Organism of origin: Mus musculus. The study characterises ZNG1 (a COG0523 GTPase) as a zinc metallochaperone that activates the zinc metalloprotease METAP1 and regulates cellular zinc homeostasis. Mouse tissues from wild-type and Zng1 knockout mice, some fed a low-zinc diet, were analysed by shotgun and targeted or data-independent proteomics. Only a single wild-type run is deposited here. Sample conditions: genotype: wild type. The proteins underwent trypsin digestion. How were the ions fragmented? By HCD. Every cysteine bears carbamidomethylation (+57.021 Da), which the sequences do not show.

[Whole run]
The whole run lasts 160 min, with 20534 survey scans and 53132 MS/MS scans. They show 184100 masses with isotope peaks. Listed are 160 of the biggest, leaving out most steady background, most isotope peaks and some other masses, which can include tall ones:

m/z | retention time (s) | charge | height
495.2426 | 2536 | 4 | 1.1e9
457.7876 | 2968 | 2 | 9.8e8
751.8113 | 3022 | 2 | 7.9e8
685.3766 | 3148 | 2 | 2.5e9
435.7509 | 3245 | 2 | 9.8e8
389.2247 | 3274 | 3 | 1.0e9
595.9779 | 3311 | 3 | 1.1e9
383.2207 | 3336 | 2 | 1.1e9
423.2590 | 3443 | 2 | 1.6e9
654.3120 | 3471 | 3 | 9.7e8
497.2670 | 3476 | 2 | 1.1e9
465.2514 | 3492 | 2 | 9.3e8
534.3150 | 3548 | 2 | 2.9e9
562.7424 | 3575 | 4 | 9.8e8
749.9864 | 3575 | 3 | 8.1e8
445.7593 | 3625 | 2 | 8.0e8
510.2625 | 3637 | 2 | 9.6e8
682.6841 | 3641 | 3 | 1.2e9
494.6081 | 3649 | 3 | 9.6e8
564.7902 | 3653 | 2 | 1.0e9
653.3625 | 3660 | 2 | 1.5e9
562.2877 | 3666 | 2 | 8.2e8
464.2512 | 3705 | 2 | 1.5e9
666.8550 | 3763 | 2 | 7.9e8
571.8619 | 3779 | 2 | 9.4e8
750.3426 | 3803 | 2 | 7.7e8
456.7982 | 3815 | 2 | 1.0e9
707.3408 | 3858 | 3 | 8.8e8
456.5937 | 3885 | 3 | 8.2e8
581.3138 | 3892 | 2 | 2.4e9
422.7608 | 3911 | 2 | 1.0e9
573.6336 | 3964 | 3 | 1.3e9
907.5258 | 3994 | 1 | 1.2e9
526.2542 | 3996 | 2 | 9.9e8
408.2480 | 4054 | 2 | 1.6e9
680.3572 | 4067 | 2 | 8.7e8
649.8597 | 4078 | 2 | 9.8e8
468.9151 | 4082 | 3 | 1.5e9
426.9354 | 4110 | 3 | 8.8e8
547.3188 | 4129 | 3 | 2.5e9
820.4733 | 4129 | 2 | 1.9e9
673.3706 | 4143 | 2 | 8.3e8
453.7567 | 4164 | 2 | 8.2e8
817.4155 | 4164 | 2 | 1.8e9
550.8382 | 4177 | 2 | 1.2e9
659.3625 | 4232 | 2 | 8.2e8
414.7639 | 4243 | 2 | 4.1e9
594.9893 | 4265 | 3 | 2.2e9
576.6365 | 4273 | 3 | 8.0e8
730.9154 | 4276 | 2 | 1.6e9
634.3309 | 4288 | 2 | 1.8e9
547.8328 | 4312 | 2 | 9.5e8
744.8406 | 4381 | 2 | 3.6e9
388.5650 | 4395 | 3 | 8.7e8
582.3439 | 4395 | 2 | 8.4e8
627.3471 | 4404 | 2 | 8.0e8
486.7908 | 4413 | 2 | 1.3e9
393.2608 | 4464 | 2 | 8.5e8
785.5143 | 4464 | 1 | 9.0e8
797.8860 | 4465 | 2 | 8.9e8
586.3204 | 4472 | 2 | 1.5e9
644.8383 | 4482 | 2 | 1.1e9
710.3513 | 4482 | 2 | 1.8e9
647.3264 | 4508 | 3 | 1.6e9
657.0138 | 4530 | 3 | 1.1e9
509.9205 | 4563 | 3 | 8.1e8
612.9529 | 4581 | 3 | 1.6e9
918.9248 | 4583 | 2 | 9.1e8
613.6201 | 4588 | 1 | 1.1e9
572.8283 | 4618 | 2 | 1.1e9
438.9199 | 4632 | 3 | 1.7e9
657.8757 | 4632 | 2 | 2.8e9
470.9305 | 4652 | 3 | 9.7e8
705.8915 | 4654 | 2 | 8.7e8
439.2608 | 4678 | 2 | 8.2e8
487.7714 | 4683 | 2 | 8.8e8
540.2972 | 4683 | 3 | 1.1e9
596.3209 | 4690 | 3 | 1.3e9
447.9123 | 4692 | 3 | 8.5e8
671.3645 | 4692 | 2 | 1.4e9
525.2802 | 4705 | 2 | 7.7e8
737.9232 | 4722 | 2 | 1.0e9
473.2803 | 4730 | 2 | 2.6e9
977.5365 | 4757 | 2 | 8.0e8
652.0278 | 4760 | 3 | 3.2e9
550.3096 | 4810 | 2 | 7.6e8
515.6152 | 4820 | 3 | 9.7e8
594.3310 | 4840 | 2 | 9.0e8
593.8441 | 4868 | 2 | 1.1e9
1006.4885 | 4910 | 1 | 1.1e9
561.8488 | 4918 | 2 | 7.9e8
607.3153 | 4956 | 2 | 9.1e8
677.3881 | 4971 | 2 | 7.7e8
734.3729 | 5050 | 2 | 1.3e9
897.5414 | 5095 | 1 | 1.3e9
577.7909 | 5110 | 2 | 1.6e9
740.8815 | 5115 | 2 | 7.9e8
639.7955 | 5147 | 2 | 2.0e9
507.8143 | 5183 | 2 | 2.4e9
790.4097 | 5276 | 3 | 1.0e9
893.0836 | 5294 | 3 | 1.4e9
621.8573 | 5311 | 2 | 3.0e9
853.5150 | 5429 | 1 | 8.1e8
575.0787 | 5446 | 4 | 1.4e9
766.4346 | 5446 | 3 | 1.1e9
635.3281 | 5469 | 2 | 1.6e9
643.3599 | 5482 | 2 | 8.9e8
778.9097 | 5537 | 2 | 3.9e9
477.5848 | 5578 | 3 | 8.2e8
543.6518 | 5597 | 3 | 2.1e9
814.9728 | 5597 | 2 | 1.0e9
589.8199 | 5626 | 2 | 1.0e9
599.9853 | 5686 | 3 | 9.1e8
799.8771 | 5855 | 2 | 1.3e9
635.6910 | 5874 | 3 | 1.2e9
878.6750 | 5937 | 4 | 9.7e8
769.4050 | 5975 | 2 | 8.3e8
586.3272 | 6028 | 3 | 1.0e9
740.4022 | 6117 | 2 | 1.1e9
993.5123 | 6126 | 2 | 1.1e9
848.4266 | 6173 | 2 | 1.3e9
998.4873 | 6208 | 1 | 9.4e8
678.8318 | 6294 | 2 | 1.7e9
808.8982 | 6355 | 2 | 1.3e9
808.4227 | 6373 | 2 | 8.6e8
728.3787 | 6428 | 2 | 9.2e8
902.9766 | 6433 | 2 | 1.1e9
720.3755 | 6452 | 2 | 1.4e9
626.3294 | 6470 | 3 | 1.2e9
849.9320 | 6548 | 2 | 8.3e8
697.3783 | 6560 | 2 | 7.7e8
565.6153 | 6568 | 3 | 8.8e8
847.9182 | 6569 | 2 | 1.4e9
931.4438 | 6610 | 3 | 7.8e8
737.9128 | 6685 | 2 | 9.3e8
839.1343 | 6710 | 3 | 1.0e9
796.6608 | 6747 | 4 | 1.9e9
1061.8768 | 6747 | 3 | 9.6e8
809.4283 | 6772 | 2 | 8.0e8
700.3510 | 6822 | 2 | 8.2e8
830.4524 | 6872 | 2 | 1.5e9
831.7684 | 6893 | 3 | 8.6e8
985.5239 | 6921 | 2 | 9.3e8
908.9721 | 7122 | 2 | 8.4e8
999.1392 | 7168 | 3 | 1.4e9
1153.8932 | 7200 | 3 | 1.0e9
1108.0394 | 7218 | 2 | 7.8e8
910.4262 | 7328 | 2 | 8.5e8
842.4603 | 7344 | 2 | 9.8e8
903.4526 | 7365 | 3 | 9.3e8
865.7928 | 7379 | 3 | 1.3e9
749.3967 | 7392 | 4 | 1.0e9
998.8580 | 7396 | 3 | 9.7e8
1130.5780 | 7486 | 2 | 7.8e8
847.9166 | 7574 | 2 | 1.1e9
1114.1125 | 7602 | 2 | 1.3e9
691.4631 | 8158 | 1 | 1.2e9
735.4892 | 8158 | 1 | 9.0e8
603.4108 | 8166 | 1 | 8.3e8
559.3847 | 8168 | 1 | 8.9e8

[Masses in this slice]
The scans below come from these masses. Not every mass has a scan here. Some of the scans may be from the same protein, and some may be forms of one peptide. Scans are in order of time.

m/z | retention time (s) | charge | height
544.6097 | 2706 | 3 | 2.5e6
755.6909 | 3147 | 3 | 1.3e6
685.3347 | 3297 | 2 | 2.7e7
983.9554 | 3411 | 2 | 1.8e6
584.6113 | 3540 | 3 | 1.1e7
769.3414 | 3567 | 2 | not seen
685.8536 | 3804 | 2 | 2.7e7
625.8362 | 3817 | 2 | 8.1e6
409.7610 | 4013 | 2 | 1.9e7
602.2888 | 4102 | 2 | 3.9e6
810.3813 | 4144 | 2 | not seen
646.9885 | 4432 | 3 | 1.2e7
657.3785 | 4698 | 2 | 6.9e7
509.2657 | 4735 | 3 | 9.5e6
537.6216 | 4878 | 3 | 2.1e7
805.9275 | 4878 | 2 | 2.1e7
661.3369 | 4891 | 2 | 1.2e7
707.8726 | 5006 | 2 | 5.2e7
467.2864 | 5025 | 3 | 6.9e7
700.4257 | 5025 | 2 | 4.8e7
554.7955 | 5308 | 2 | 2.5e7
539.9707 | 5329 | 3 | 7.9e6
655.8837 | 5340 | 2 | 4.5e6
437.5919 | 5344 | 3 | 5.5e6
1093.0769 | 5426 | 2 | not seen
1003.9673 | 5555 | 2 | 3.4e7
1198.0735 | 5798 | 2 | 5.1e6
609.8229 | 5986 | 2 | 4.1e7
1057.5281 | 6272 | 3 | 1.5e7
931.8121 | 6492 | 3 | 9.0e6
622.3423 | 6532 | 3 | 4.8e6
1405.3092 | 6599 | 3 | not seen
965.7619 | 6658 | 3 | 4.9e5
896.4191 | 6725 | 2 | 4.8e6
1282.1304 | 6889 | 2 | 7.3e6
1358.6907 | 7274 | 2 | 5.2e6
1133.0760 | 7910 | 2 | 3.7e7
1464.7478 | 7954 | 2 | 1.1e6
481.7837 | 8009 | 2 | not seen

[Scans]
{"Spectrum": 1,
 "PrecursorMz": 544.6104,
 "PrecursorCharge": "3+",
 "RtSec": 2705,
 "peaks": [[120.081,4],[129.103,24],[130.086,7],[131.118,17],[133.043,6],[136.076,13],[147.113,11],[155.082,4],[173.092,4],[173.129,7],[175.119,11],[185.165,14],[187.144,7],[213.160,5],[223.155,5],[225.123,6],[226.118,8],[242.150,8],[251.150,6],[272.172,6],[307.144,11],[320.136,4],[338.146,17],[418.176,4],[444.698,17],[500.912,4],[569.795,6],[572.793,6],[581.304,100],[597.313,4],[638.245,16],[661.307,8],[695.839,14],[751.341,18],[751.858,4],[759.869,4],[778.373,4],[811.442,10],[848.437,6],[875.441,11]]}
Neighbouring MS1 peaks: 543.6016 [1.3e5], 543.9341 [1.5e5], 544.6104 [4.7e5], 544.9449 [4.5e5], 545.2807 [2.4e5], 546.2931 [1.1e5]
What each peak is: 175.12 is y1 +R, 581.30 is y9 2+, 695.84 is y11 2+ +ND, 759.87 is y12 2+ +Q, 242.15 is b2 +LQ, 572.79 is y9-NH3 2+, 225.12 is b2-NH3, 226.12 is int. PQ, 136.08 is imm(Y)
Peptide: LQNDPQLEAEYRR
Match probability: 90%
Competing matches: none

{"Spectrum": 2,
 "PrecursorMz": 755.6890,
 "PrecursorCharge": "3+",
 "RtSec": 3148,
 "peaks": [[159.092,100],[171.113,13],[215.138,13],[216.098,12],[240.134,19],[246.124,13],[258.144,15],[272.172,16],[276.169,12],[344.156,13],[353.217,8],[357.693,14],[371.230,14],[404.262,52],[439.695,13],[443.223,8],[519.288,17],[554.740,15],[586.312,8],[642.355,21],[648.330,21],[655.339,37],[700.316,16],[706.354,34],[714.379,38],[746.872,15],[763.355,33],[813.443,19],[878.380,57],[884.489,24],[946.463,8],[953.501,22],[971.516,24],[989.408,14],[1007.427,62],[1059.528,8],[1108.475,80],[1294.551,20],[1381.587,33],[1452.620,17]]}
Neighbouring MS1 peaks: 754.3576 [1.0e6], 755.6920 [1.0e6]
What each peak is: 404.26 is y3 +TRK, 519.29 is y4 +D, 648.33 is y5 +E, 763.36 is y6 +D, 878.38 is y7 +D, 439.70 is y7 2+, 1007.43 is y8 +E, 1108.48 is y9 +T, 554.74 is y9 2+, 1294.55 is y10 +W, 1381.59 is y11 +S, 1452.62 is y12 +A, 258.14 is b2 +KE, 371.23 is b3 +I, 586.31 is b5 +SQ, 714.38 is b6 +Q, 357.69 is b6 2+, 813.44 is b7 +V, 884.49 is b8 +A, 971.52 is b9 +S, 989.41 is y8-H2O, 240.13 is b2-H2O, 353.22 is b3-H2O, 953.50 is b9-H2O, 171.11 is int. VA, 216.10 is int. SQ, 344.16 is int. SQQ, 443.22 is int. SQQV, 159.09 is imm(W)
Peptide: KEISQQVASWTEDDEDTRK
Match probability: 90%
Competing matches: none

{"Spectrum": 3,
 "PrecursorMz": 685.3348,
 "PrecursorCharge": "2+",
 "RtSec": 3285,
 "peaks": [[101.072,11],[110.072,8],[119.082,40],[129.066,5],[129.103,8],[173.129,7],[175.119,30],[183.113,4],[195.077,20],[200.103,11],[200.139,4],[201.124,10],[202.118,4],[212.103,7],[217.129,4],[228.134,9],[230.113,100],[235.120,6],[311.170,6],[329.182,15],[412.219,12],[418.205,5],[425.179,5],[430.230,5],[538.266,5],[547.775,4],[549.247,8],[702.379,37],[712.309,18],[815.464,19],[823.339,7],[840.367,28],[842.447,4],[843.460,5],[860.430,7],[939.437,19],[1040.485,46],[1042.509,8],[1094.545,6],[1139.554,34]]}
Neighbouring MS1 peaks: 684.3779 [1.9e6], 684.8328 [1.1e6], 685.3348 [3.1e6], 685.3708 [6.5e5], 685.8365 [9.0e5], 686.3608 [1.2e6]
What each peak is: 175.12 is y1 +R, 418.21 is y3 +QD, 549.25 is y4 +M, 712.31 is y5 +Y, 840.37 is y6 +Q, 939.44 is y7 +V, 1040.49 is y8 +T, 1139.55 is y9 +V, 230.11 is b2 +TQ, 329.18 is b3 +V, 430.23 is b4 +T, 823.34 is y6-NH3, 212.10 is b2-H2O, 311.17 is b3-H2O, 412.22 is b4-H2O, 202.12 is a2, 173.13 is int. VT-CO, 183.11 is int. VT-H2O, 200.14 is int. QV-CO, 201.12 is int. VT, 228.13 is int. QV, 101.07 is imm(Q)
Peptide: TQVTVQYMQDR via the M+1 peak
Match probability: 90%
Competing matches: none

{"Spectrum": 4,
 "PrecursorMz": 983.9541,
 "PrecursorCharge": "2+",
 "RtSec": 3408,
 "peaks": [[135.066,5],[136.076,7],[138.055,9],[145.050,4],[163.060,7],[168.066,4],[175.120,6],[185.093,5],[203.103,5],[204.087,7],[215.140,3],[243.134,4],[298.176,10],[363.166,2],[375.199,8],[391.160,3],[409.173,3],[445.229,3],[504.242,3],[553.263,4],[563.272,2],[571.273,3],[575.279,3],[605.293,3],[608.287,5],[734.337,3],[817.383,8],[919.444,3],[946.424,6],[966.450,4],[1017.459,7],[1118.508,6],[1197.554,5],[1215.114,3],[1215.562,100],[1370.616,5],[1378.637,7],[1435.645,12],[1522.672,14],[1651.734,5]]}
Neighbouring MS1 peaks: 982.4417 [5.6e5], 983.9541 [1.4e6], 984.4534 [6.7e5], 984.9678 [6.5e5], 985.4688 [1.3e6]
What each peak is: 175.12 is y1 +R, 375.20 is y3 +AE, 504.24 is y4 +E, 575.28 is y5 +A, 817.38 is y7 +NQ, 946.42 is y8 +E, 1017.46 is y9 +A, 1118.51 is y10 +T, 1215.56 is y11 +P, 608.29 is y11 2+, 1378.64 is y12 +Y, 1435.65 is y13 +G, 1522.67 is y14 +S, 1651.73 is y15 +E, 203.10 is b2 +TT, 445.23 is b4 +LE, 1197.55 is y11-H2O, 185.09 is b2-H2O, 298.18 is b3-H2O, 571.27 is b6-H2O, 734.34 is b7-H2O, 215.14 is int. TL, 243.13 is int. LE, 136.08 is imm(Y)
Peptide: TTLESGYPTAENQAEAER
Match probability: 99%
Competing matches: none

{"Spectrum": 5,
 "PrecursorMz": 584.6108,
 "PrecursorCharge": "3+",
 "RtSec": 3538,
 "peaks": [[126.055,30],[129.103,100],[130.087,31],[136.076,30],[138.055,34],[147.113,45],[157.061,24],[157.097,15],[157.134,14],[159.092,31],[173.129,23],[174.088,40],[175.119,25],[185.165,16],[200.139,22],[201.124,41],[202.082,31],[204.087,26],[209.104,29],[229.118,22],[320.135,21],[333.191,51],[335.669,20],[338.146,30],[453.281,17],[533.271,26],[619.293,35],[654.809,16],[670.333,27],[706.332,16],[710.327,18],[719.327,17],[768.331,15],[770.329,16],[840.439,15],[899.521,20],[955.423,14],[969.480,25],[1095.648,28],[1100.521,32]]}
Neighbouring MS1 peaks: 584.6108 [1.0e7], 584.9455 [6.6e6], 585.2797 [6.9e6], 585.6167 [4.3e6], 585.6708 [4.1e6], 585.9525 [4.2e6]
What each peak is: 147.11 is y1 +K, 333.19 is y2 +W, 533.27 is y4 +AE, 670.33 is y5 +H, 335.67 is y5 2+, 840.44 is y7 +AV, 969.48 is y8 +E, 1100.52 is y9 +M, 619.29 is y10 2+ +H, 654.81 is y11 2+ +A, 719.33 is y12 2+ +E, 202.08 is b2 +NS, 710.33 is b13 2+, 129.10 is y1-H2O, 130.09 is y1-NH3, 174.09 is a2, 173.13 is int. SI-CO, 201.12 is int. SI, 209.10 is int. AH, 320.14 is int. EAH-H2O, 338.15 is int. EAH, 159.09 is imm(W)
Peptide: NSIEAHMEAVHAEWK
Match probability: 99%
Competing matches: none

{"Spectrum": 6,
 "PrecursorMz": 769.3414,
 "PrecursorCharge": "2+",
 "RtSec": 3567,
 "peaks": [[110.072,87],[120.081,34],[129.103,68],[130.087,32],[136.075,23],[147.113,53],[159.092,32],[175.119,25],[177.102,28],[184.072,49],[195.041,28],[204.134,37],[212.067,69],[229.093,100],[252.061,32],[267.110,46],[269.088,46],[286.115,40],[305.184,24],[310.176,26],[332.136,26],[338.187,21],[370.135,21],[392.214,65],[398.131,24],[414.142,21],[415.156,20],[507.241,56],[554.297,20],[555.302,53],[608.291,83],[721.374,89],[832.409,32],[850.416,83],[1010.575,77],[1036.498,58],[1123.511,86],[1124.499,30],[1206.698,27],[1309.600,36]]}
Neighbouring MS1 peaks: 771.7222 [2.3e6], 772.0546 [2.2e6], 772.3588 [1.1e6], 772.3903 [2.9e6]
What each peak is: 147.11 is y1 +K, 204.13 is y2 +G, 305.18 is y3 +T, 392.21 is y4 +S, 507.24 is y5 +D, 608.29 is y6 +T, 721.37 is y7 +L, 850.42 is y8 +E, 1036.50 is y9 +W, 1309.60 is y12 +GES, 229.09 is b2 +NN, 286.12 is b3 +G, 415.16 is b4 +E, 129.10 is y1-H2O, 130.09 is y1-NH3, 832.41 is y8-H2O, 212.07 is b2-NH3, 269.09 is b3-NH3, 398.13 is b4-NH3, 159.09 is imm(W)
Peptide: NNGESWELTDSTGK
Match probability: 99%
Competing matches: none

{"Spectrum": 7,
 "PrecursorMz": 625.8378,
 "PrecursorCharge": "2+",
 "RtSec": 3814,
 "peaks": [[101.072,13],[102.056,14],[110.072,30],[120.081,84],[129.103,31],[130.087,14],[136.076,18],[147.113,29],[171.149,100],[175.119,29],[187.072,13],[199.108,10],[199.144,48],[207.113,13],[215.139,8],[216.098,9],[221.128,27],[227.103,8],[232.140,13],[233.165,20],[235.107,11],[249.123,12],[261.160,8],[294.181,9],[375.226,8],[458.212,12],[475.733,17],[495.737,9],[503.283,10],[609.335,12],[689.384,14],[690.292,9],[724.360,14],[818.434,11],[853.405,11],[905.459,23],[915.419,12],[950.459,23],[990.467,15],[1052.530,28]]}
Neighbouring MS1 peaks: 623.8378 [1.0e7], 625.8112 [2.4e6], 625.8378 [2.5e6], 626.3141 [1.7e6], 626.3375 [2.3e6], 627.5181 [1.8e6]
What each peak is: 147.11 is y1 +K, 375.23 is y3 +VE, 503.28 is y4 +Q, 689.38 is y6 +SV, 818.43 is y7 +E, 905.46 is y8 +S, 1052.53 is y9 +F, 199.14 is b2 +VV, 129.10 is y1-H2O, 130.09 is y1-NH3, 171.15 is a2, 207.11 is int. FS-CO, 235.11 is int. FS, 101.07 is imm(Q), 102.06 is imm(E), 120.08 is imm(F)
Peptide: VVFSESVQVEK
Match probability: 99%
Competing matches: none

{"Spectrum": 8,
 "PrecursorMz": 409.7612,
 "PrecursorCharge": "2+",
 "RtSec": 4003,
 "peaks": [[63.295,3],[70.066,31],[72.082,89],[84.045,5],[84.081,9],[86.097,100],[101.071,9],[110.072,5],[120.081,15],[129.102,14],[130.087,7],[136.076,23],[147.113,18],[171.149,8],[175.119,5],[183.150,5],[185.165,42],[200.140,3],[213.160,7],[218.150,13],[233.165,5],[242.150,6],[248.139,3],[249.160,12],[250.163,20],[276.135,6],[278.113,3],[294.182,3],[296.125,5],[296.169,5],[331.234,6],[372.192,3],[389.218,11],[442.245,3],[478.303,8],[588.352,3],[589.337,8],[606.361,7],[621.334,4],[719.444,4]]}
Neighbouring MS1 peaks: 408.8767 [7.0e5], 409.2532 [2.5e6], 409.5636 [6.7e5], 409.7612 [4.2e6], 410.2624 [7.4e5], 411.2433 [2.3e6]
What each peak is: 147.11 is y1 +K, 218.15 is y2 +A, 331.23 is y3 +L, 478.30 is y4 +F, 606.36 is y5 +Q, 719.44 is y6 +L, 213.16 is b2 +VL, 129.10 is y1-H2O, 130.09 is y1-NH3, 200.14 is y2-H2O, 589.34 is y5-NH3, 185.17 is a2, 242.15 is int. LQ, 248.14 is int. QF-CO, 276.14 is int. QF, 389.22 is int. LQF, 72.08 is imm(V), 84.05 is imm(Q-NH3), 84.08 is imm(K-NH3), 86.10 is imm(L/I), 101.07 is imm(Q), 120.08 is imm(F)
Peptide: VLQFLAK
Match probability: 99%
Competing matches: none

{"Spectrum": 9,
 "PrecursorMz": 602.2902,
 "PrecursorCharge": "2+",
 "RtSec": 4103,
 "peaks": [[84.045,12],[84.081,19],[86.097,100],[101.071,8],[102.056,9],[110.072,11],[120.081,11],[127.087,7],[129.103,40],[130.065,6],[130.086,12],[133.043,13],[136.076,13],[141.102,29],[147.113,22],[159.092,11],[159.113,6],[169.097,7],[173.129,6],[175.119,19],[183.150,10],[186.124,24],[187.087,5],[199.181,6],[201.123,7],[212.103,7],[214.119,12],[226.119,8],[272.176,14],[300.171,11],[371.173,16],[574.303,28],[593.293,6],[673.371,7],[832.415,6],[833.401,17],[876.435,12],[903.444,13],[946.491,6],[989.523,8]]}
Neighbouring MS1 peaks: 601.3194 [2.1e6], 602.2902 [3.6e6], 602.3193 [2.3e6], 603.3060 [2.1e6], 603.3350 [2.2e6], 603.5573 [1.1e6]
What each peak is: 147.11 is y1 +K, 574.30 is y5, 673.37 is y6 +V, 833.40 is y7 +C, 946.49 is y8 +I, 371.17 is b3 +CPI, 129.10 is y1-H2O, 130.09 is y1-NH3, 133.04 is a1, 84.08 is imm(K-NH3), 86.10 is imm(L/I)
Peptide: CPICVPCGLK
Match probability: 99%
Competing matches: none

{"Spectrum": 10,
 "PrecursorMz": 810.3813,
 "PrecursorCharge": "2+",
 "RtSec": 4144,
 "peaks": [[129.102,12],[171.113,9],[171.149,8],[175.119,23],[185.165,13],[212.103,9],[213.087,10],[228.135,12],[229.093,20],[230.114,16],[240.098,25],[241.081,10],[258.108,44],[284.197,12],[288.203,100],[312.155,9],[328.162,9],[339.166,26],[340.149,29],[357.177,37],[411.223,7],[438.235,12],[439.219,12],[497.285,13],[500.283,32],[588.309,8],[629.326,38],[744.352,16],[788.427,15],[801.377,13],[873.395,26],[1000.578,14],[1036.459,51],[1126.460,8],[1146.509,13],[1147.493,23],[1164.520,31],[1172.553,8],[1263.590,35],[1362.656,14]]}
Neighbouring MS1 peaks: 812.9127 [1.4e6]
What each peak is: 175.12 is y1 +R, 288.20 is y2 +L, 500.28 is y4 +PD, 629.33 is y5 +E, 744.35 is y6 +D, 873.40 is y7 +E, 1036.46 is y8 +Y, 1164.52 is y9 +Q, 1263.59 is y10 +V, 1362.66 is y11 +V, 258.11 is b2 +QE, 357.18 is b3 +V, 1146.51 is y9-H2O, 1147.49 is y9-NH3, 240.10 is b2-H2O, 241.08 is b2-NH3, 339.17 is b3-H2O, 340.15 is b3-NH3, 438.24 is b4-H2O, 439.22 is b4-NH3, 230.11 is a2, 801.38 is prec-H2O 2+, 213.09 is int. PD, 228.14 is int. VQ
Peptide: QEVVQYEDEPDLR
Match probability: 99%
Competing matches: none

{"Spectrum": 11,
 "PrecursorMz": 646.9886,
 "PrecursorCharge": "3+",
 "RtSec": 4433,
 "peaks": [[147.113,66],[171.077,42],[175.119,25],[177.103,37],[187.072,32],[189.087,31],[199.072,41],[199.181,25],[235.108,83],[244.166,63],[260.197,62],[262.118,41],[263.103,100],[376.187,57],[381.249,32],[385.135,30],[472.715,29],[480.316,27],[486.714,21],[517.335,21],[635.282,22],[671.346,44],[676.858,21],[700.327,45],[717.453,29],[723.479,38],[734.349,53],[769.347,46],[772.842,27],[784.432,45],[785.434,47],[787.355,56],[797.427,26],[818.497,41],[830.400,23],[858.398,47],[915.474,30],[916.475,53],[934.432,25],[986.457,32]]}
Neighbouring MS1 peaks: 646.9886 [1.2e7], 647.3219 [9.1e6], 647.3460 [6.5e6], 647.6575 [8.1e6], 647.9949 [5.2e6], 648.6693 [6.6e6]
What each peak is: 147.11 is y1 +K, 260.20 is y2 +L, 517.34 is y5 +ASV, 717.45 is y7 +SL, 818.50 is y8 +T, 676.86 is y12 2+, 797.43 is y15 2+ +GAL, 199.07 is b2-H2O, 385.14 is b4-H2O, 486.71 is b9-H2O 2+, 189.09 is a2
Peptide: ESEGALHEHMTSLASVLK
Match probability: 90%
Competing matches: none
Likely co-fragmented peptide: RLEGEDSAQETPIGLVPK (3+), giving 244.17 is y2, 700.33 is b6, 723.48 is y7, 787.36 is b7, 858.40 is b8, 986.46 is b9

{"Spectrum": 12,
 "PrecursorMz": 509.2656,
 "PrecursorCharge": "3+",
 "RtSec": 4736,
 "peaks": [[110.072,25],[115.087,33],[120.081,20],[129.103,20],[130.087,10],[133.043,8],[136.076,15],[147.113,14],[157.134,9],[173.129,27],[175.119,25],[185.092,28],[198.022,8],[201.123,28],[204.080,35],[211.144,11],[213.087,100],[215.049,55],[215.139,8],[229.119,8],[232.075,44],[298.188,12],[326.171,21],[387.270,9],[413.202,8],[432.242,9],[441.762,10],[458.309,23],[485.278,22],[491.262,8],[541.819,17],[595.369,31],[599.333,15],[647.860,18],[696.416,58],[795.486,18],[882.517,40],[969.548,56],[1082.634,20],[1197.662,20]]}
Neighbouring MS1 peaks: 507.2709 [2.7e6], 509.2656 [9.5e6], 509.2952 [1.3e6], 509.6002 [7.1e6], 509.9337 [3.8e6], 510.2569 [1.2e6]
What each peak is: 175.12 is y1 +R, 387.27 is y3 +IV, 458.31 is y4 +A, 595.37 is y5 +H, 298.19 is y5 2+, 696.42 is y6 +T, 795.49 is y7 +V, 882.52 is y8 +S, 441.76 is y8 2+, 969.55 is y9 +S, 485.28 is y9 2+, 1082.63 is y10 +L, 541.82 is y10 2+, 1197.66 is y11 +D, 599.33 is y11 2+, 647.86 is y12 2+ +P, 432.24 is y12 3+, 232.08 is b2 +AC, 204.08 is a2, 173.13 is int. LS-CO, 185.09 is int. PD-CO, 201.12 is int. LS, 213.09 is int. PD, 229.12 is int. DL, 326.17 is int. PDL, 413.20 is int. PDLS, 110.07 is imm(H), 133.04 is imm(C(cam))
Peptide: ACPDLSSVTHAIVR
Match probability: 99%
Competing matches: none

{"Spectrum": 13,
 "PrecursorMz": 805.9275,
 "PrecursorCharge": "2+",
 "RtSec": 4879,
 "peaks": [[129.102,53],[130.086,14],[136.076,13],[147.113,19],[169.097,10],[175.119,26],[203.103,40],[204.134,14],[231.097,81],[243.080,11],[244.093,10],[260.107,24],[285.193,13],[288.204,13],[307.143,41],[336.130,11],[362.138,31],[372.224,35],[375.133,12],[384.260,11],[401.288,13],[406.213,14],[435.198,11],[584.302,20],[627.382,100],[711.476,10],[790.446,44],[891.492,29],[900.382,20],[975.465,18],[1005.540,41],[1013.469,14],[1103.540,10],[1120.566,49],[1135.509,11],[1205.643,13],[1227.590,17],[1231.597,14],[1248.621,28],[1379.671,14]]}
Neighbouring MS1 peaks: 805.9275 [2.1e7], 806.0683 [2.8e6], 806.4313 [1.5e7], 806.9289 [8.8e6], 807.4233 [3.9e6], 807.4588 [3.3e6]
What each peak is: 147.11 is y1 +K, 307.14 is y2 +C, 406.21 is y3 +V, 900.38 is y7, 1013.47 is y8 +L, 1227.59 is y10 +TL, 285.19 is b3 +KGV, 384.26 is b4 +V, 711.48 is b7 +TLL, 1205.64 is b11, 129.10 is y1-H2O, 130.09 is y1-NH3, 169.10 is b2-NH3, 136.08 is imm(Y)
Peptide: KGVVTLLSDYEVCK
Match probability: 99%
Competing matches: none
Likely co-fragmented peptide: TEMQDNTYPEILR (2+), giving 175.12 is y1, 231.10 is b2, 288.20 is y2, 362.14 is b3, 401.29 is y3, 627.38 is y5, 790.45 is y6, 891.49 is y7, 1005.54 is y8, 1120.57 is y9, 1248.62 is y10, 1379.67 is y11

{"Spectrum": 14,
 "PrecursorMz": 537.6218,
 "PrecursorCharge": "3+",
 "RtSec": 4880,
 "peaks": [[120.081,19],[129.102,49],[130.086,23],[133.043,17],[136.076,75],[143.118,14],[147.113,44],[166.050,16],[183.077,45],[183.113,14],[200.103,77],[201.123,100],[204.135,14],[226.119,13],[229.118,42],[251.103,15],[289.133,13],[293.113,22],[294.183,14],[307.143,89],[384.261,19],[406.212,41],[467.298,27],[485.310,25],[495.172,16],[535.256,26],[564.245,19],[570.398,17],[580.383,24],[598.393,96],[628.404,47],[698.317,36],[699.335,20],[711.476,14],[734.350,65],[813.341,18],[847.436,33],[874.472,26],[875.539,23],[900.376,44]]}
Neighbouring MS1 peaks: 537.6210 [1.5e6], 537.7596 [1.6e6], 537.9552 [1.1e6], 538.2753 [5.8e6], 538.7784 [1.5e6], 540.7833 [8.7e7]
Same neutral mass as scan 13, at another charge and at about the same time. The peaks in common include that scan's b4, b7, y1, y2, y3 and y7.
What each peak is: 147.11 is y1 +K, 307.14 is y2 +C, 406.21 is y3 +V, 535.26 is y4 +E, 698.32 is y5 +Y, 813.34 is y6 +D, 900.38 is y7 +S, 384.26 is b4, 485.31 is b5 +T, 598.39 is b6 +L, 711.48 is b7 +L, 129.10 is y1-H2O, 130.09 is y1-NH3, 289.13 is y2-H2O, 467.30 is b5-H2O, 580.38 is b6-H2O, 570.40 is a6, 183.11 is int. VT-H2O, 201.12 is int. VT, 229.12 is int. EV, 293.11 is int. YE, 495.17 is int. SDYE, 133.04 is imm(C(cam)), 136.08 is imm(Y)
Peptide: KGVVTLLSDYEVCK
Match probability: 99%
Competing matches: none

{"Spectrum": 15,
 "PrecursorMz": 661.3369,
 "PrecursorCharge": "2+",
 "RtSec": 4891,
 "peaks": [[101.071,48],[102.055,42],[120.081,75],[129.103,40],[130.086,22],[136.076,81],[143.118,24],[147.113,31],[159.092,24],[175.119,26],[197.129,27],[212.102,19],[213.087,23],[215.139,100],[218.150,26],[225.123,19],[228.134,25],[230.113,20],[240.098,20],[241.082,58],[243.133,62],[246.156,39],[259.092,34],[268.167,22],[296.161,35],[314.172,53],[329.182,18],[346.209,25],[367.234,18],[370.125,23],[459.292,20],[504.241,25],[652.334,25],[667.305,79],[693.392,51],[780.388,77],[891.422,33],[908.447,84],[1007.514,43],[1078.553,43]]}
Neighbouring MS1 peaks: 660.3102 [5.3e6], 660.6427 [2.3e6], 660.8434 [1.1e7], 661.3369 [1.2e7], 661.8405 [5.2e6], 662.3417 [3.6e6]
What each peak is: 147.11 is y1 +K, 218.15 is y2 +A, 346.21 is y3 +Q, 459.29 is y4 +L, 693.39 is y6 +SF, 129.10 is y1-H2O, 130.09 is y1-NH3, 329.18 is y3-NH3, 240.10 is b2-H2O, 241.08 is b2-NH3, 370.13 is b3-NH3, 101.07 is a1, 230.11 is a2, 652.33 is prec-H2O 2+, 102.06 is imm(E), 120.08 is imm(F)
Peptide: QEEELSFLQAK
Match probability: 99%
Competing matches: none

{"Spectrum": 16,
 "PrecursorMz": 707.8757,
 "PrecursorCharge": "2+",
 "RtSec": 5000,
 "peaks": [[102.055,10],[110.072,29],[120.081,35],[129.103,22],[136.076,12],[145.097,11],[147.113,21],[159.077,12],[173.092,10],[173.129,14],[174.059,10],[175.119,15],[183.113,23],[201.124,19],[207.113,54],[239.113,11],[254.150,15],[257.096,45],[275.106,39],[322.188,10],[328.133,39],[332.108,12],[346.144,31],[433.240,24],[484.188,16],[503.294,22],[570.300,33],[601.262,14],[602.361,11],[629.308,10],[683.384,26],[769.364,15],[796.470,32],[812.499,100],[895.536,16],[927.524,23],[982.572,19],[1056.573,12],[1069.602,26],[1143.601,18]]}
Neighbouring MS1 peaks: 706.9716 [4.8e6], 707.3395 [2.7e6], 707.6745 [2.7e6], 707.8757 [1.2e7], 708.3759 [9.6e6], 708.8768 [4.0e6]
What each peak is: 147.11 is y1 +K, 433.24 is y4 +TGQ, 570.30 is y5 +H, 683.38 is y6 +L, 796.47 is y7 +L, 895.54 is y8 +V, 982.57 is y9 +S, 1069.60 is y10 +S, 174.06 is b1 +[Acetyl]-M, 275.11 is b2 +T, 346.14 is b3 +A, 129.10 is y1-H2O, 257.10 is b2-H2O, 328.13 is b3-H2O, 601.26 is b6-H2O, 145.10 is int. TA-CO, 159.08 is int. AS, 173.09 is int. TA, 239.11 is int. HT, 110.07 is imm(H)
Peptide: [Acetyl]-MTASSVLLHTGQK
Match probability: 99%
Competing matches: none

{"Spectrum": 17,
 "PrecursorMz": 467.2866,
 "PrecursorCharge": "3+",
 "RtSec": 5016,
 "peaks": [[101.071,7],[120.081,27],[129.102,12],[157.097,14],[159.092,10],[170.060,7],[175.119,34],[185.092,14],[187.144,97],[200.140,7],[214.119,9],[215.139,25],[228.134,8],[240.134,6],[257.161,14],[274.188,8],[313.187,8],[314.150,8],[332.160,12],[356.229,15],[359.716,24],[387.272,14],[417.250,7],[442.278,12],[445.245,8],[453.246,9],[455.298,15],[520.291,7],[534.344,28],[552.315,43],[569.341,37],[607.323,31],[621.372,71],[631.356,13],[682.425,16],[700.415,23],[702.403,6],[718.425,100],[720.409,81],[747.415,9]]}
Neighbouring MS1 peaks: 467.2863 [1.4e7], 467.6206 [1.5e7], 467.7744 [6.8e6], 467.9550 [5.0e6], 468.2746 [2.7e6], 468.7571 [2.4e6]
What each peak is: 175.12 is y1 +R, 274.19 is y2 +V, 387.27 is y3 +I, 534.34 is y4 +F, 621.37 is y5 +S, 718.43 is y6 +P, 359.72 is y6 2+, 257.16 is b2 +KQ, 356.23 is b3 +V, 455.30 is b4 +V, 569.34 is b5 +N, 682.43 is b6 +I, 700.42 is y6-H2O, 240.13 is b2-NH3, 120.08 is b2-H2O 2+, 552.32 is b5-NH3, 157.10 is int. PS-CO, 185.09 is int. PS, 200.14 is int. QV-CO, 214.12 is int. VN, 228.13 is int. QV, 313.19 is int. VVN, 314.15 is int. PSF-H2O, 332.16 is int. PSF, 445.25 is int. IPSF, 101.07 is imm(Q)
Peptide: KQVVNIPSFIVR
Match probability: 99%
Competing matches: none

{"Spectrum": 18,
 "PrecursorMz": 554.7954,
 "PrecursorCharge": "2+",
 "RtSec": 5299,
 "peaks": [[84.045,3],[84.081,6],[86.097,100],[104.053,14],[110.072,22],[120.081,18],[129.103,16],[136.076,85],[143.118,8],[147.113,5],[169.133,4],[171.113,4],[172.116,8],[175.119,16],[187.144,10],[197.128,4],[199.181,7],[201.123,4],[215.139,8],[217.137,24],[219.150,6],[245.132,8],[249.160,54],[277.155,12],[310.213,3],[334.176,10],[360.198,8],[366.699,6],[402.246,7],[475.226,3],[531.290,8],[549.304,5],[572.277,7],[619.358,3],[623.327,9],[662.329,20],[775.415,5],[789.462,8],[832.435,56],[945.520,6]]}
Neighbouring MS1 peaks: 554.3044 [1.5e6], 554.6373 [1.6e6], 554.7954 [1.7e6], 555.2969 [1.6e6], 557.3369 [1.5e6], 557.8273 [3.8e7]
What each peak is: 175.12 is y1 +R, 402.25 is y3 +NL, 531.29 is y4 +E, 662.33 is y5 +M, 775.42 is y6 +L, 832.44 is y7 +G, 945.52 is y8 +L, 277.16 is b2 +YL, 334.18 is b3 +G, 249.16 is a2, 143.12 is int. LG-CO, 171.11 is int. LG, 217.14 is int. LM-CO, 245.13 is int. LM, 84.05 is imm(E-H2O), 86.10 is imm(L/I), 104.05 is imm(M), 136.08 is imm(Y)
Peptide: YLGLMENLR
Match probability: 99%
Competing matches: none

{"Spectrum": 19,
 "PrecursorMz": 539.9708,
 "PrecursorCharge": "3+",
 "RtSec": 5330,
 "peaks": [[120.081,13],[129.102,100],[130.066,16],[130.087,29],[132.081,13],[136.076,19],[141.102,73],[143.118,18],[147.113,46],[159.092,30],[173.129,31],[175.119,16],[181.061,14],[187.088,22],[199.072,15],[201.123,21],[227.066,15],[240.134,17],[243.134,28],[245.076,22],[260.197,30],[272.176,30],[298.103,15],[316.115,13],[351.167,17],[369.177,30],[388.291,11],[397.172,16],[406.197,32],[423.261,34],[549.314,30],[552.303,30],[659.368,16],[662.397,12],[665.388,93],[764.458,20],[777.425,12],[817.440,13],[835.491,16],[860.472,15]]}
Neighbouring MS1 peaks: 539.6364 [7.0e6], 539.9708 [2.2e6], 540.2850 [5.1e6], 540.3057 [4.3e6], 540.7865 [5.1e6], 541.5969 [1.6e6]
What each peak is: 147.11 is y1 +K, 388.29 is y3 +LK, 860.47 is y7, 659.37 is y11 2+, 129.10 is y1-H2O, 130.09 is y1-NH3, 272.18 is a2, 159.09 is imm(W)
Peptide: LWSLEKELDDLKK via the M+1 peak
Match probability: 80%
Competing matches: none

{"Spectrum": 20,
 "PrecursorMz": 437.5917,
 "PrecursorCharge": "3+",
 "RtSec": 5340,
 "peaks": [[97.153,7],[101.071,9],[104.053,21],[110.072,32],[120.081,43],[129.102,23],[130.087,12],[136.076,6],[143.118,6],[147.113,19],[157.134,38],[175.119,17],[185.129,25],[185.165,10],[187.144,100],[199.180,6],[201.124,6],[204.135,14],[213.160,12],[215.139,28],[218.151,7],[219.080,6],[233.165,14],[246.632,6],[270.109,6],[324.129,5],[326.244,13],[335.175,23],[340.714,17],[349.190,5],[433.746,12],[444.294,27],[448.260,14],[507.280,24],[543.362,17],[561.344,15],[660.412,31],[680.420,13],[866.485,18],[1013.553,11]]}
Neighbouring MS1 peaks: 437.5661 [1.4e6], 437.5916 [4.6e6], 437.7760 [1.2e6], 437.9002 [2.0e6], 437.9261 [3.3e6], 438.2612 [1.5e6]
What each peak is: 175.12 is y1 +R, 444.29 is y4 +GVL, 543.36 is y5 +V, 680.42 is y6 +H, 340.71 is y6 2+, 866.49 is y8 +GE, 433.75 is y8 2+, 1013.55 is y9 +F, 507.28 is y9 2+, 185.13 is b2 +LA, 157.13 is a2, 185.17 is int. VL-CO, 213.16 is int. VL, 324.13 is int. GEH, 110.07 is imm(H), 120.08 is imm(F)
Peptide: LALFGEHVGVLR
Match probability: 99%
Competing matches: none

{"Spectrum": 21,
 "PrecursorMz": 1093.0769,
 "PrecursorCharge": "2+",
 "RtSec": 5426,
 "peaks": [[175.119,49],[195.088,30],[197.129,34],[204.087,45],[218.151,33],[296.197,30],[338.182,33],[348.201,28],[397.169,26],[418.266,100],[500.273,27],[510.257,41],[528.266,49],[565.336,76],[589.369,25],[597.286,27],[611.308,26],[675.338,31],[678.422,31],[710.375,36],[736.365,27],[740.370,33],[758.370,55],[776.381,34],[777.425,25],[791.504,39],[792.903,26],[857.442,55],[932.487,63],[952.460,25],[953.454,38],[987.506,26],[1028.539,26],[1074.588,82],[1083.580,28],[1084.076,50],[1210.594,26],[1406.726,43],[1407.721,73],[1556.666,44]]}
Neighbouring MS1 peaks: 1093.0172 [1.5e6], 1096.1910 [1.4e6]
What each peak is: 736.37 is y7, 932.49 is y9 +PV, 1210.59 is y11 +FM, 1406.73 is y13 +PV, 348.20 is b3 +LPH, 777.43 is b8, 597.29 is y11-NH3 2+, 1407.72 is y13 M+1
Peptide: LPHGTVATPVFMPVGTQATMK via the M+2 peak
Match probability: 85%
Competing matches: none

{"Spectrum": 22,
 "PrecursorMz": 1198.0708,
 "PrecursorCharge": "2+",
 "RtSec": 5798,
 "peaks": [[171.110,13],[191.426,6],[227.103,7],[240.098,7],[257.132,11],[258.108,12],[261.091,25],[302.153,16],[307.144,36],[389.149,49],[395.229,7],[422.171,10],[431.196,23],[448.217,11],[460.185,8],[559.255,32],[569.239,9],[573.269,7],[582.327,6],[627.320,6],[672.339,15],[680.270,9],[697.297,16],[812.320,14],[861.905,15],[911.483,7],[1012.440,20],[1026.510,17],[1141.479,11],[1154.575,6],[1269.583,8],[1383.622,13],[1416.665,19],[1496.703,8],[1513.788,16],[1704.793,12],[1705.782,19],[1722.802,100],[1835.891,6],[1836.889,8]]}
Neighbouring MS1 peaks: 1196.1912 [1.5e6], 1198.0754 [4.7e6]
What each peak is: 307.14 is y2 +CK, 422.17 is y3 +D, 569.24 is y4 +F, 697.30 is y5 +Q, 812.32 is y6 +D, 1012.44 is y8 +SL, 1141.48 is y9 +E, 1269.58 is y10 +K, 1383.62 is y11 +N, 1496.70 is y12 +I, 1722.80 is y14 +PE, 861.91 is y14 2+, 1835.89 is y15 +I, 171.11 is b2 +AV, 302.15 is b3 +M, 431.20 is b4 +E, 559.26 is b5 +Q, 672.34 is b6 +I, 680.27 is y5-NH3, 1704.79 is y14-H2O, 1705.78 is y14-NH3, 227.10 is int. PE, 240.10 is int. EQ-H2O, 258.11 is int. EQ, 261.09 is int. ME, 389.15 is int. MEQ, 582.33 is int. PEINK, 1836.89 is y15 M+1
Peptide: AVMEQIPEINKESLDQFDCK via the M+1 peak
Match probability: 99%
Competing matches: none

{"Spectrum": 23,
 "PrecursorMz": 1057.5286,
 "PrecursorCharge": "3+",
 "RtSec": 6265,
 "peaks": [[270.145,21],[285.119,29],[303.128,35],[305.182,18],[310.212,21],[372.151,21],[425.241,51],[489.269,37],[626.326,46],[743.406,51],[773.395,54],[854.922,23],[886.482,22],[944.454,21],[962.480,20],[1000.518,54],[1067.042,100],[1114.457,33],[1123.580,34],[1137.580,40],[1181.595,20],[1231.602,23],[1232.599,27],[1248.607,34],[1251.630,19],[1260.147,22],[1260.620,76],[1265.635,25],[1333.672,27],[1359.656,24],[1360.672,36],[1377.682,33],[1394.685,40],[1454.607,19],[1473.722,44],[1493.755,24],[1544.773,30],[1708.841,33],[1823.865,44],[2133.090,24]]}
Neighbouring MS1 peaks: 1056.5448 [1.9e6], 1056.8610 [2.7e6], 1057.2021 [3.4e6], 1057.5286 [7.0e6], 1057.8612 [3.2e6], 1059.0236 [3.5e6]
What each peak is: 489.27 is y4, 626.33 is y5 +H, 773.40 is y6 +F, 886.48 is y7 +I, 1000.52 is y8 +N, 1137.58 is y9 +H, 1265.64 is y10 +Q, 1394.69 is y11 +E, 1493.76 is y12 +V, 1708.84 is y14 +SQ, 854.92 is y14 2+, 1823.87 is y15 +D, 2133.09 is y18 +PLV, 1067.04 is y18 2+, 1123.58 is y19 2+ +L, 1231.60 is y21 2+ +TD, 1260.15 is y22 2+ +G, 1333.67 is y23 2+ +F, 1248.61 is y10-NH3, 1251.63 is y22-NH3 2+, 270.15 is b3-H2O, 285.12 is int. SSQ-H2O, 303.13 is int. SSQ, 310.21 is int. PLV, 425.24 is int. PLVD
Peptide: LSSQSFGTDLPLVDSQVEQHNIFHNEVK via the M+2 peak
Match probability: 98%
Competing matches: none

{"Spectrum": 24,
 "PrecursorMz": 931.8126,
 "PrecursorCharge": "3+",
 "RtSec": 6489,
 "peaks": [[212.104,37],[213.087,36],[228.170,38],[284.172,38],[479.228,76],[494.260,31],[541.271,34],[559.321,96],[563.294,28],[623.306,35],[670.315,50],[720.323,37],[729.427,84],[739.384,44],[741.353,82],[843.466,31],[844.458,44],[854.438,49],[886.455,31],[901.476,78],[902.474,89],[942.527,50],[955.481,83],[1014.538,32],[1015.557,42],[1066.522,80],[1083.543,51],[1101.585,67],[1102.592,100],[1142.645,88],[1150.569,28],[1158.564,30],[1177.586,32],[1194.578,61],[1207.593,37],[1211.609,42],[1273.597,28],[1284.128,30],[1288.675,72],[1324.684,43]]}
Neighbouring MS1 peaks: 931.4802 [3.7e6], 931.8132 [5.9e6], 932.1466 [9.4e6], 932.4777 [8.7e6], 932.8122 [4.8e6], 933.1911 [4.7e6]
What each peak is: 284.17 is y2 +HK, 541.27 is y4 +EQ, 670.32 is y5 +E, 741.35 is y6 +A, 854.44 is y7 +L, 955.48 is y8 +T, 1083.54 is y9 +Q, 1211.61 is y10 +Q, 1324.68 is y11 +L, 1177.59 is y20 2+, 228.17 is b2 +KV, 1194.58 is y10-NH3, 494.26 is int. PDPAL, 623.31 is int. PDPALE
Peptide: KVPDPALEESFQQLQQTLAEEQHK
Match probability: 99%
Competing matches: none

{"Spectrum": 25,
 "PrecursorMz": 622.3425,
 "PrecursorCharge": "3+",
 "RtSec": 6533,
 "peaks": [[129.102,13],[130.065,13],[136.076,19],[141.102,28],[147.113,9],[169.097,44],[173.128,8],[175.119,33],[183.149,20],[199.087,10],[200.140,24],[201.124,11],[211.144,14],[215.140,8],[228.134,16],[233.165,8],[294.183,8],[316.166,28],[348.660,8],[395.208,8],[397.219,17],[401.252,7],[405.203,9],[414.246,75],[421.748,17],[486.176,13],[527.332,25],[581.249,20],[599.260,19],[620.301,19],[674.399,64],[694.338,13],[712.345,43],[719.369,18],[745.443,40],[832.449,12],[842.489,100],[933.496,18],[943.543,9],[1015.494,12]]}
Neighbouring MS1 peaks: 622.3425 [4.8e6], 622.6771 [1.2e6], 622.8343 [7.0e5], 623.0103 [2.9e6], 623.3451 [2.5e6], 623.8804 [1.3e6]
What each peak is: 175.12 is y1 +R, 414.25 is y4 +PAA, 527.33 is y5 +L, 674.40 is y6 +F, 745.44 is y7 +A, 842.49 is y8 +P, 421.75 is y8 2+, 943.54 is y9 +T, 486.18 is b4, 599.26 is b5 +L, 712.35 is b6 +L, 405.20 is b7 2+ +P, 397.22 is y4-NH3, 581.25 is b5-H2O, 694.34 is b6-H2O, 141.10 is int. PA-CO, 169.10 is int. PA, 173.13 is int. SL-CO, 183.15 is int. LP-CO, 201.12 is int. SL, 211.14 is int. LP, 215.14 is int. LT, 316.17 is int. PAF
Peptide: TCHSLLPLTPAFLPAAR
Match probability: 99%
Competing matches: none

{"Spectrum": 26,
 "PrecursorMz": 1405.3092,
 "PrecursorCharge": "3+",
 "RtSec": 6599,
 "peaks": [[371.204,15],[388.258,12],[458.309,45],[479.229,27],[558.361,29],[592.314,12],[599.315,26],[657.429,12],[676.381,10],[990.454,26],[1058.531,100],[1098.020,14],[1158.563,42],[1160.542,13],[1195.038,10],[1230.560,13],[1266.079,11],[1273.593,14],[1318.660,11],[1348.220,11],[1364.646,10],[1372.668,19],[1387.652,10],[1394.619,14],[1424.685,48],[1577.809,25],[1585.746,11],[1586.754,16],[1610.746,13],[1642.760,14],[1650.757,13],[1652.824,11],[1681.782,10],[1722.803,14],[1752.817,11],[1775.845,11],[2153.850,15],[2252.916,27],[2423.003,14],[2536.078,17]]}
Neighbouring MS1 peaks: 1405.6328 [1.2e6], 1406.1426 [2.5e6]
What each peak is: 458.31 is y4, 1058.53 is y9, 1424.69 is y13, 1610.75 is y15 +GE, 1681.78 is y16 +A, 1752.82 is y17 +A, 371.20 is b3 +RVD, 599.32 is b5 +ID, 990.45 is b8 +EFD, 1722.80 is b14, 1195.04 is b20 2+, 1230.56 is b21 2+ +A, 1266.08 is b22 2+ +A, 1394.62 is b25 2+ +AGE
Peptide: RVDIDEFDENKFVDEHEEAAAAAGEPGPDPCEVDGLLR via the M+2 peak
Match probability: 90%
Competing matches: none

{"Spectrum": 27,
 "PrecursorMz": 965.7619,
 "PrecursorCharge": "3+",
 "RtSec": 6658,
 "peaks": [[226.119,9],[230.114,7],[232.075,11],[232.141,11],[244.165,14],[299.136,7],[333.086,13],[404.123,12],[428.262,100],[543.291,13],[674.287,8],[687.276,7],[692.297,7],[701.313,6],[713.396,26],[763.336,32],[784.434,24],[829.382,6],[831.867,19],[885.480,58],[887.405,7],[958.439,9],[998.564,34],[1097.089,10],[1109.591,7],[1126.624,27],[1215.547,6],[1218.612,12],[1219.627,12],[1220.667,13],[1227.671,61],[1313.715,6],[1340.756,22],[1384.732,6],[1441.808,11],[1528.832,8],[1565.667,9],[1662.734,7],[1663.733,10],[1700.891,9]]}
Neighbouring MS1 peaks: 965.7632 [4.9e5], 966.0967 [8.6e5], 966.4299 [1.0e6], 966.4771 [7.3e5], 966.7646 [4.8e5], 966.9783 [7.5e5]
What each peak is: 887.41 is y6, 958.44 is y7 +A, 1565.67 is y12, 1662.73 is y13 +P, 831.87 is y13 2+, 692.30 is b7, 763.34 is b8 +A, 674.29 is b7-H2O, 1215.55 is b13-H2O, 1663.73 is y13 M+1
Peptide: [Gln->pyro-Glu]-QSHPTSAAPQASSPPDYTMAWAEYYR
Match probability: 90%
Competing matches: none
Likely co-fragmented peptide: ACGDSTLTQITAGLDPVGR (2+), giving 232.08 is b2, 232.14 is y2, 404.12 is b4, 428.26 is y4, 543.29 is y5, 713.40 is y7, 784.43 is y8, 885.48 is y9, 998.56 is y10, 1126.62 is y11, 1227.67 is y12, 1340.76 is y13, 1528.83 is y15

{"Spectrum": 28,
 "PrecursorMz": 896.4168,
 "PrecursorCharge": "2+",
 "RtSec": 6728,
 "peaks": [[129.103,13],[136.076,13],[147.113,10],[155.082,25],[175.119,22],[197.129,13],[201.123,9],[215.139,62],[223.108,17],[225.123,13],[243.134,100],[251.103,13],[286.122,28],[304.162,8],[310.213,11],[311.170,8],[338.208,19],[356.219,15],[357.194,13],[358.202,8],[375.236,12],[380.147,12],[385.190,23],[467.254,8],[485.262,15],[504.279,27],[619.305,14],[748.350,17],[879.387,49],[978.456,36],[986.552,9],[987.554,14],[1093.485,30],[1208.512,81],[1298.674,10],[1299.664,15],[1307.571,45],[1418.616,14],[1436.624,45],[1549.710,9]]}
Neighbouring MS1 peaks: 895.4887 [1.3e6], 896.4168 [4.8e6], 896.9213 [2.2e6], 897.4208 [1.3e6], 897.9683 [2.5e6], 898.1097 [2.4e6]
What each peak is: 175.12 is y1 +R, 375.24 is y3 +SL, 504.28 is y4 +E, 619.31 is y5 +D, 748.35 is y6 +E, 879.39 is y7 +M, 978.46 is y8 +V, 1093.49 is y9 +D, 1208.51 is y10 +D, 1307.57 is y11 +V, 1436.62 is y12 +E, 1549.71 is y13 +I, 243.13 is b2 +EL, 356.22 is b3 +I, 485.26 is b4 +E, 1418.62 is y12-H2O, 225.12 is b2-H2O, 338.21 is b3-H2O, 467.25 is b4-H2O, 215.14 is a2, 201.12 is int. SL
Peptide: ELIEVDDVMEDESLR
Match probability: 99%
Competing matches: none

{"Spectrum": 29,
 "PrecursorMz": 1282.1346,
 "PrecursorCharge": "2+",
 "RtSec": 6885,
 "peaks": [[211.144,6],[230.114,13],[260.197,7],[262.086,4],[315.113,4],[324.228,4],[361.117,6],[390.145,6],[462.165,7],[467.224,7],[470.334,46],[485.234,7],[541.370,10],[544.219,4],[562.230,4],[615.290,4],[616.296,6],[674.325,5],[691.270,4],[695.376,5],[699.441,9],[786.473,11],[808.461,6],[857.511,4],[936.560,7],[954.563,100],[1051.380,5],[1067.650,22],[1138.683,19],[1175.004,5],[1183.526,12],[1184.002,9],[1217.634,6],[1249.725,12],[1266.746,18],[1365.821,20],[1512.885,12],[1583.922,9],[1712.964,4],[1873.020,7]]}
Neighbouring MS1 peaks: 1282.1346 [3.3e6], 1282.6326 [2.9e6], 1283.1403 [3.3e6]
What each peak is: 260.20 is y2 +LK, 470.33 is y4 +PL, 541.37 is y5 +A, 699.44 is y7 +GT, 786.47 is y8 +S, 857.51 is y9 +A, 954.56 is y10 +P, 1067.65 is y11 +L, 1138.68 is y12 +A, 1266.75 is y13 +Q, 1365.82 is y14 +V, 1512.89 is y15 +F, 1583.92 is y16 +A, 1712.96 is y17 +E, 230.11 is b2 +TQ, 390.15 is b3 +C, 562.23 is b5 +TA, 691.27 is b6 +E, 1051.38 is b9 +CEA, 936.56 is y10-H2O, 1249.73 is y13-NH3, 544.22 is b5-H2O, 211.14 is int. LP, 262.09 is int. CT, 324.23 is int. PLL, 361.12 is int. AEC, 462.17 is int. CTAE, 485.23 is int. PASGTA
Peptide: TQCTAECEAFVQALPASGTAPLLK
Match probability: 99%
Competing matches: none

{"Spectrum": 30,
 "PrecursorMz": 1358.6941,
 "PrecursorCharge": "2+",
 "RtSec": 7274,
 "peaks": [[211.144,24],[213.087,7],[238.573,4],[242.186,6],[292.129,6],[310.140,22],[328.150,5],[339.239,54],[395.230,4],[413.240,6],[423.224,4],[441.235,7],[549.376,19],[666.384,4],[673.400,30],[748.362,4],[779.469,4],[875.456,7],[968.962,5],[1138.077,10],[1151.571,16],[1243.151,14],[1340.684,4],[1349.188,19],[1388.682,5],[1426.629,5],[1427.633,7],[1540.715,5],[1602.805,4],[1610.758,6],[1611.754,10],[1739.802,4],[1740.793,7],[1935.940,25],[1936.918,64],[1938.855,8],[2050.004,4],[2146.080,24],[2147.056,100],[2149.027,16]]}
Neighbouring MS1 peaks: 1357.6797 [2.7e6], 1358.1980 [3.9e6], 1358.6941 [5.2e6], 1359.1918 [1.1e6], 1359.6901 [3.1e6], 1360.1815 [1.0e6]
What each peak is: 673.40 is y6, 875.46 is y8 +SD, 1151.57 is y10 +FE, 1426.63 is y12 +CD, 1610.76 is y14 +AL, 1739.80 is y15 +E, 328.15 is b3 +ETP, 441.24 is b4 +L, 666.38 is b6 +KP, 779.47 is b7 +I, 213.09 is b2-H2O, 310.14 is b3-H2O, 423.22 is b4-H2O, 413.24 is a4, 1349.19 is prec-NH3 2+, 339.24 is int. PLK, 549.38 is int. PLKPI, 1427.63 is y12 M+1, 1611.75 is y14 M+1, 1740.79 is y15 M+1
Peptide: ETPLKPIPVEALCDFESDQGLISR via the M+2 peak
Match probability: 90%
Competing matches: none

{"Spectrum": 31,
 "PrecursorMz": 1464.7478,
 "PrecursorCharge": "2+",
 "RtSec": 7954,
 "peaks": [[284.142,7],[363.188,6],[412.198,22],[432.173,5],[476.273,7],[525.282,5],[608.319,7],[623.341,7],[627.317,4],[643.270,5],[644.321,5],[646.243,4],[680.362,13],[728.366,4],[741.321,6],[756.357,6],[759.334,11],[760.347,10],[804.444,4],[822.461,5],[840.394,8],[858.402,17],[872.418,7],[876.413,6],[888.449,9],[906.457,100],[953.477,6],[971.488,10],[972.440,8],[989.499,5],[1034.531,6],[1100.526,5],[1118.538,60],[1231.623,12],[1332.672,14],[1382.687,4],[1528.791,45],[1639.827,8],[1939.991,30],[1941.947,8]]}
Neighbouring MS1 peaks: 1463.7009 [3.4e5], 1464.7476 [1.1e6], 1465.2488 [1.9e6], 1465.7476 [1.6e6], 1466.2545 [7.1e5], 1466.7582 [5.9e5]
What each peak is: 363.19 is y3 +TDK, 476.27 is y4 +L, 623.34 is y5 +F, 680.36 is y6 +G, 906.46 is y8 +PE, 1118.54 is y10 +PD, 1231.62 is y11 +L, 1332.67 is y12 +T, 1528.79 is y14 +PV, 1939.99 is y17 +PWQ, 644.32 is b7, 876.41 is b9 +MT, 989.50 is b10 +L, 888.45 is y8-H2O, 1100.53 is y10-H2O, 1639.83 is y15-NH3, 858.40 is b9-H2O, 971.49 is b10-H2O, 1382.69 is b13-H2O, 284.14 is int. PW, 412.20 is int. PWQ, 525.28 is int. LPWQ, 608.32 is int. PWQPV, 643.27 is int. PDPEGF
Peptide: LVGSTADMTLPWQPVTLPDPEGFLTDK
Match probability: 90%
Competing matches: none

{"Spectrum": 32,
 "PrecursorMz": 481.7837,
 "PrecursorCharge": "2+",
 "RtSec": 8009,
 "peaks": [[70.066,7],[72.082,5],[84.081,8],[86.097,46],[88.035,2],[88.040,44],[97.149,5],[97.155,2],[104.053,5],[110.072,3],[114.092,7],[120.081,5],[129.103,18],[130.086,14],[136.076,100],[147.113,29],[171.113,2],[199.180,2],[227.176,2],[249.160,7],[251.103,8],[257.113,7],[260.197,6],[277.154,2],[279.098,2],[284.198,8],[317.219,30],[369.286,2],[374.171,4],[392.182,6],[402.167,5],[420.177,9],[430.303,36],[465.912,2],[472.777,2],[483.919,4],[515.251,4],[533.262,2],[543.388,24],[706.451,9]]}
What each peak is: 147.11 is y1 +K, 260.20 is y2 +L, 317.22 is y3 +G, 430.30 is y4 +L, 543.39 is y5 +I, 706.45 is y6 +Y, 257.11 is b2 +[Formyl]-LD, 420.18 is b3 +Y, 533.26 is b4 +I, 129.10 is y1-H2O, 130.09 is y1-NH3, 402.17 is b3-H2O, 515.25 is b4-H2O, 114.09 is a1, 392.18 is a3, 472.78 is prec-H2O 2+, 171.11 is int. LG, 199.18 is int. IL-CO, 227.18 is int. IL, 249.16 is int. YI-CO, 251.10 is int. DY-CO, 277.15 is int. YI, 279.10 is int. DY, 284.20 is int. ILG, 84.08 is imm(K-NH3), 86.10 is imm(L/I), 88.04 is imm(D), 136.08 is imm(Y)
Peptide: [Formyl]-LDYILGLK
Match probability: 85%
Competing matches: none

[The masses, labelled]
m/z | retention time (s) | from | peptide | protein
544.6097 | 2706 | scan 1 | LQNDPQLEAEYRR | Ppl
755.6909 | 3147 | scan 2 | KEISQQVASWTEDDEDTRK | Paox
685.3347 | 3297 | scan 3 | TQVTVQYMQDR via the M+1 peak | -
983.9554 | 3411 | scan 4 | TTLESGYPTAENQAEAER | Gle1
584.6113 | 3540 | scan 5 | NSIEAHMEAVHAEWK | Ppl
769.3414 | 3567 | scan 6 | NNGESWELTDSTGK | Ppl
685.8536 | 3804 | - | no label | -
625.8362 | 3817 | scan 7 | VVFSESVQVEK | Ppl
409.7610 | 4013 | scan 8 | VLQFLAK | Ppl
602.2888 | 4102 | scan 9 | CPICVPCGLK | Xpo5
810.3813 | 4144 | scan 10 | QEVVQYEDEPDLR | Ppl
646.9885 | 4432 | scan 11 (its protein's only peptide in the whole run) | ESEGALHEHMTSLASVLK | Arih2 (rests on one peptide)
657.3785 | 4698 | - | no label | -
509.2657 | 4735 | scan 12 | ACPDLSSVTHAIVR | Hirip3
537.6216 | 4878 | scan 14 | KGVVTLLSDYEVCK | Mrto4
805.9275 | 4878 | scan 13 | KGVVTLLSDYEVCK | Mrto4
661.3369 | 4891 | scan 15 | QEEELSFLQAK | Ppl
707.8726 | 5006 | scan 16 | [Acetyl]-MTASSVLLHTGQK | Akr1a1
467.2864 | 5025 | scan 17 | KQVVNIPSFIVR | Rps9
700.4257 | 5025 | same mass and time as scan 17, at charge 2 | KQVVNIPSFIVR | Rps9
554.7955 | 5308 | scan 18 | YLGLMENLR | Myo1c
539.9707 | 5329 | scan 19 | LWSLEKELDDLKK via the M+1 peak (uncertain) | Ppl, if the peptide is right
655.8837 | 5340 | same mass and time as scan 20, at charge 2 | LALFGEHVGVLR | Rpap1
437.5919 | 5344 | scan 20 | LALFGEHVGVLR | Rpap1
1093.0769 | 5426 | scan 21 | LPHGTVATPVFMPVGTQATMK via the M+2 peak | Qtrt1
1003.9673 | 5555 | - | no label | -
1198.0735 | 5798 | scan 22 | AVMEQIPEINKESLDQFDCK via the M+1 peak | Xpo5
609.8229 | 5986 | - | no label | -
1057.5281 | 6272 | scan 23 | LSSQSFGTDLPLVDSQVEQHNIFHNEVK via the M+2 peak | Ppl
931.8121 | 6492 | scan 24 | KVPDPALEESFQQLQQTLAEEQHK | Ppl
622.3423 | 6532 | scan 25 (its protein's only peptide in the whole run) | TCHSLLPLTPAFLPAAR | Naa16 (rests on one peptide)
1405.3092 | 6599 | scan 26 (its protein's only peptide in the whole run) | RVDIDEFDENKFVDEHEEAAAAAGEPGPDPCEVDGLLR via the M+2 peak | Arpc5l (rests on one peptide)
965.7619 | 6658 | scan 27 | [Gln->pyro-Glu]-QSHPTSAAPQASSPPDYTMAWAEYYR | Fubp3
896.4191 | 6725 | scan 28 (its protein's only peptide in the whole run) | ELIEVDDVMEDESLR | Gpn3 (rests on one peptide)
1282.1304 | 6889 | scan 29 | TQCTAECEAFVQALPASGTAPLLK | Ppl
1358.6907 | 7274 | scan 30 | ETPLKPIPVEALCDFESDQGLISR via the M+2 peak | Ppl
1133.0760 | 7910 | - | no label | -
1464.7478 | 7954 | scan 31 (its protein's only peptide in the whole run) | LVGSTADMTLPWQPVTLPDPEGFLTDK | Irf3 (rests on one peptide)
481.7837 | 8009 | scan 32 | [Formyl]-LDYILGLK | Rps9

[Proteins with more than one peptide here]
- Scans 1, 5, 6, 7, 8, 10, 15, 23, 24, 29 and 30: 11 peptides of Periplakin (Ppl, Q9R269). These scans cover residues 149-176, 287-301, 394-417, 426-439, 562-585, 740-746, 938-961, 1058-1070, 1085-1095, 1352-1364 and 1498-1508 of its 1755 residues. Scan 19 may belong here too.
- Scans 9 and 22: 2 peptides of Exportin-5 (Xpo5, Q924C1). These scans cover residues 44-53 and 1113-1132 of its 1204 residues.
- Scans 17 and 32: 2 peptides of Small ribosomal subunit protein uS4 (Rps9, Q6ZWN5). These scans cover residues 94-101 and 139-150 of its 194 residues.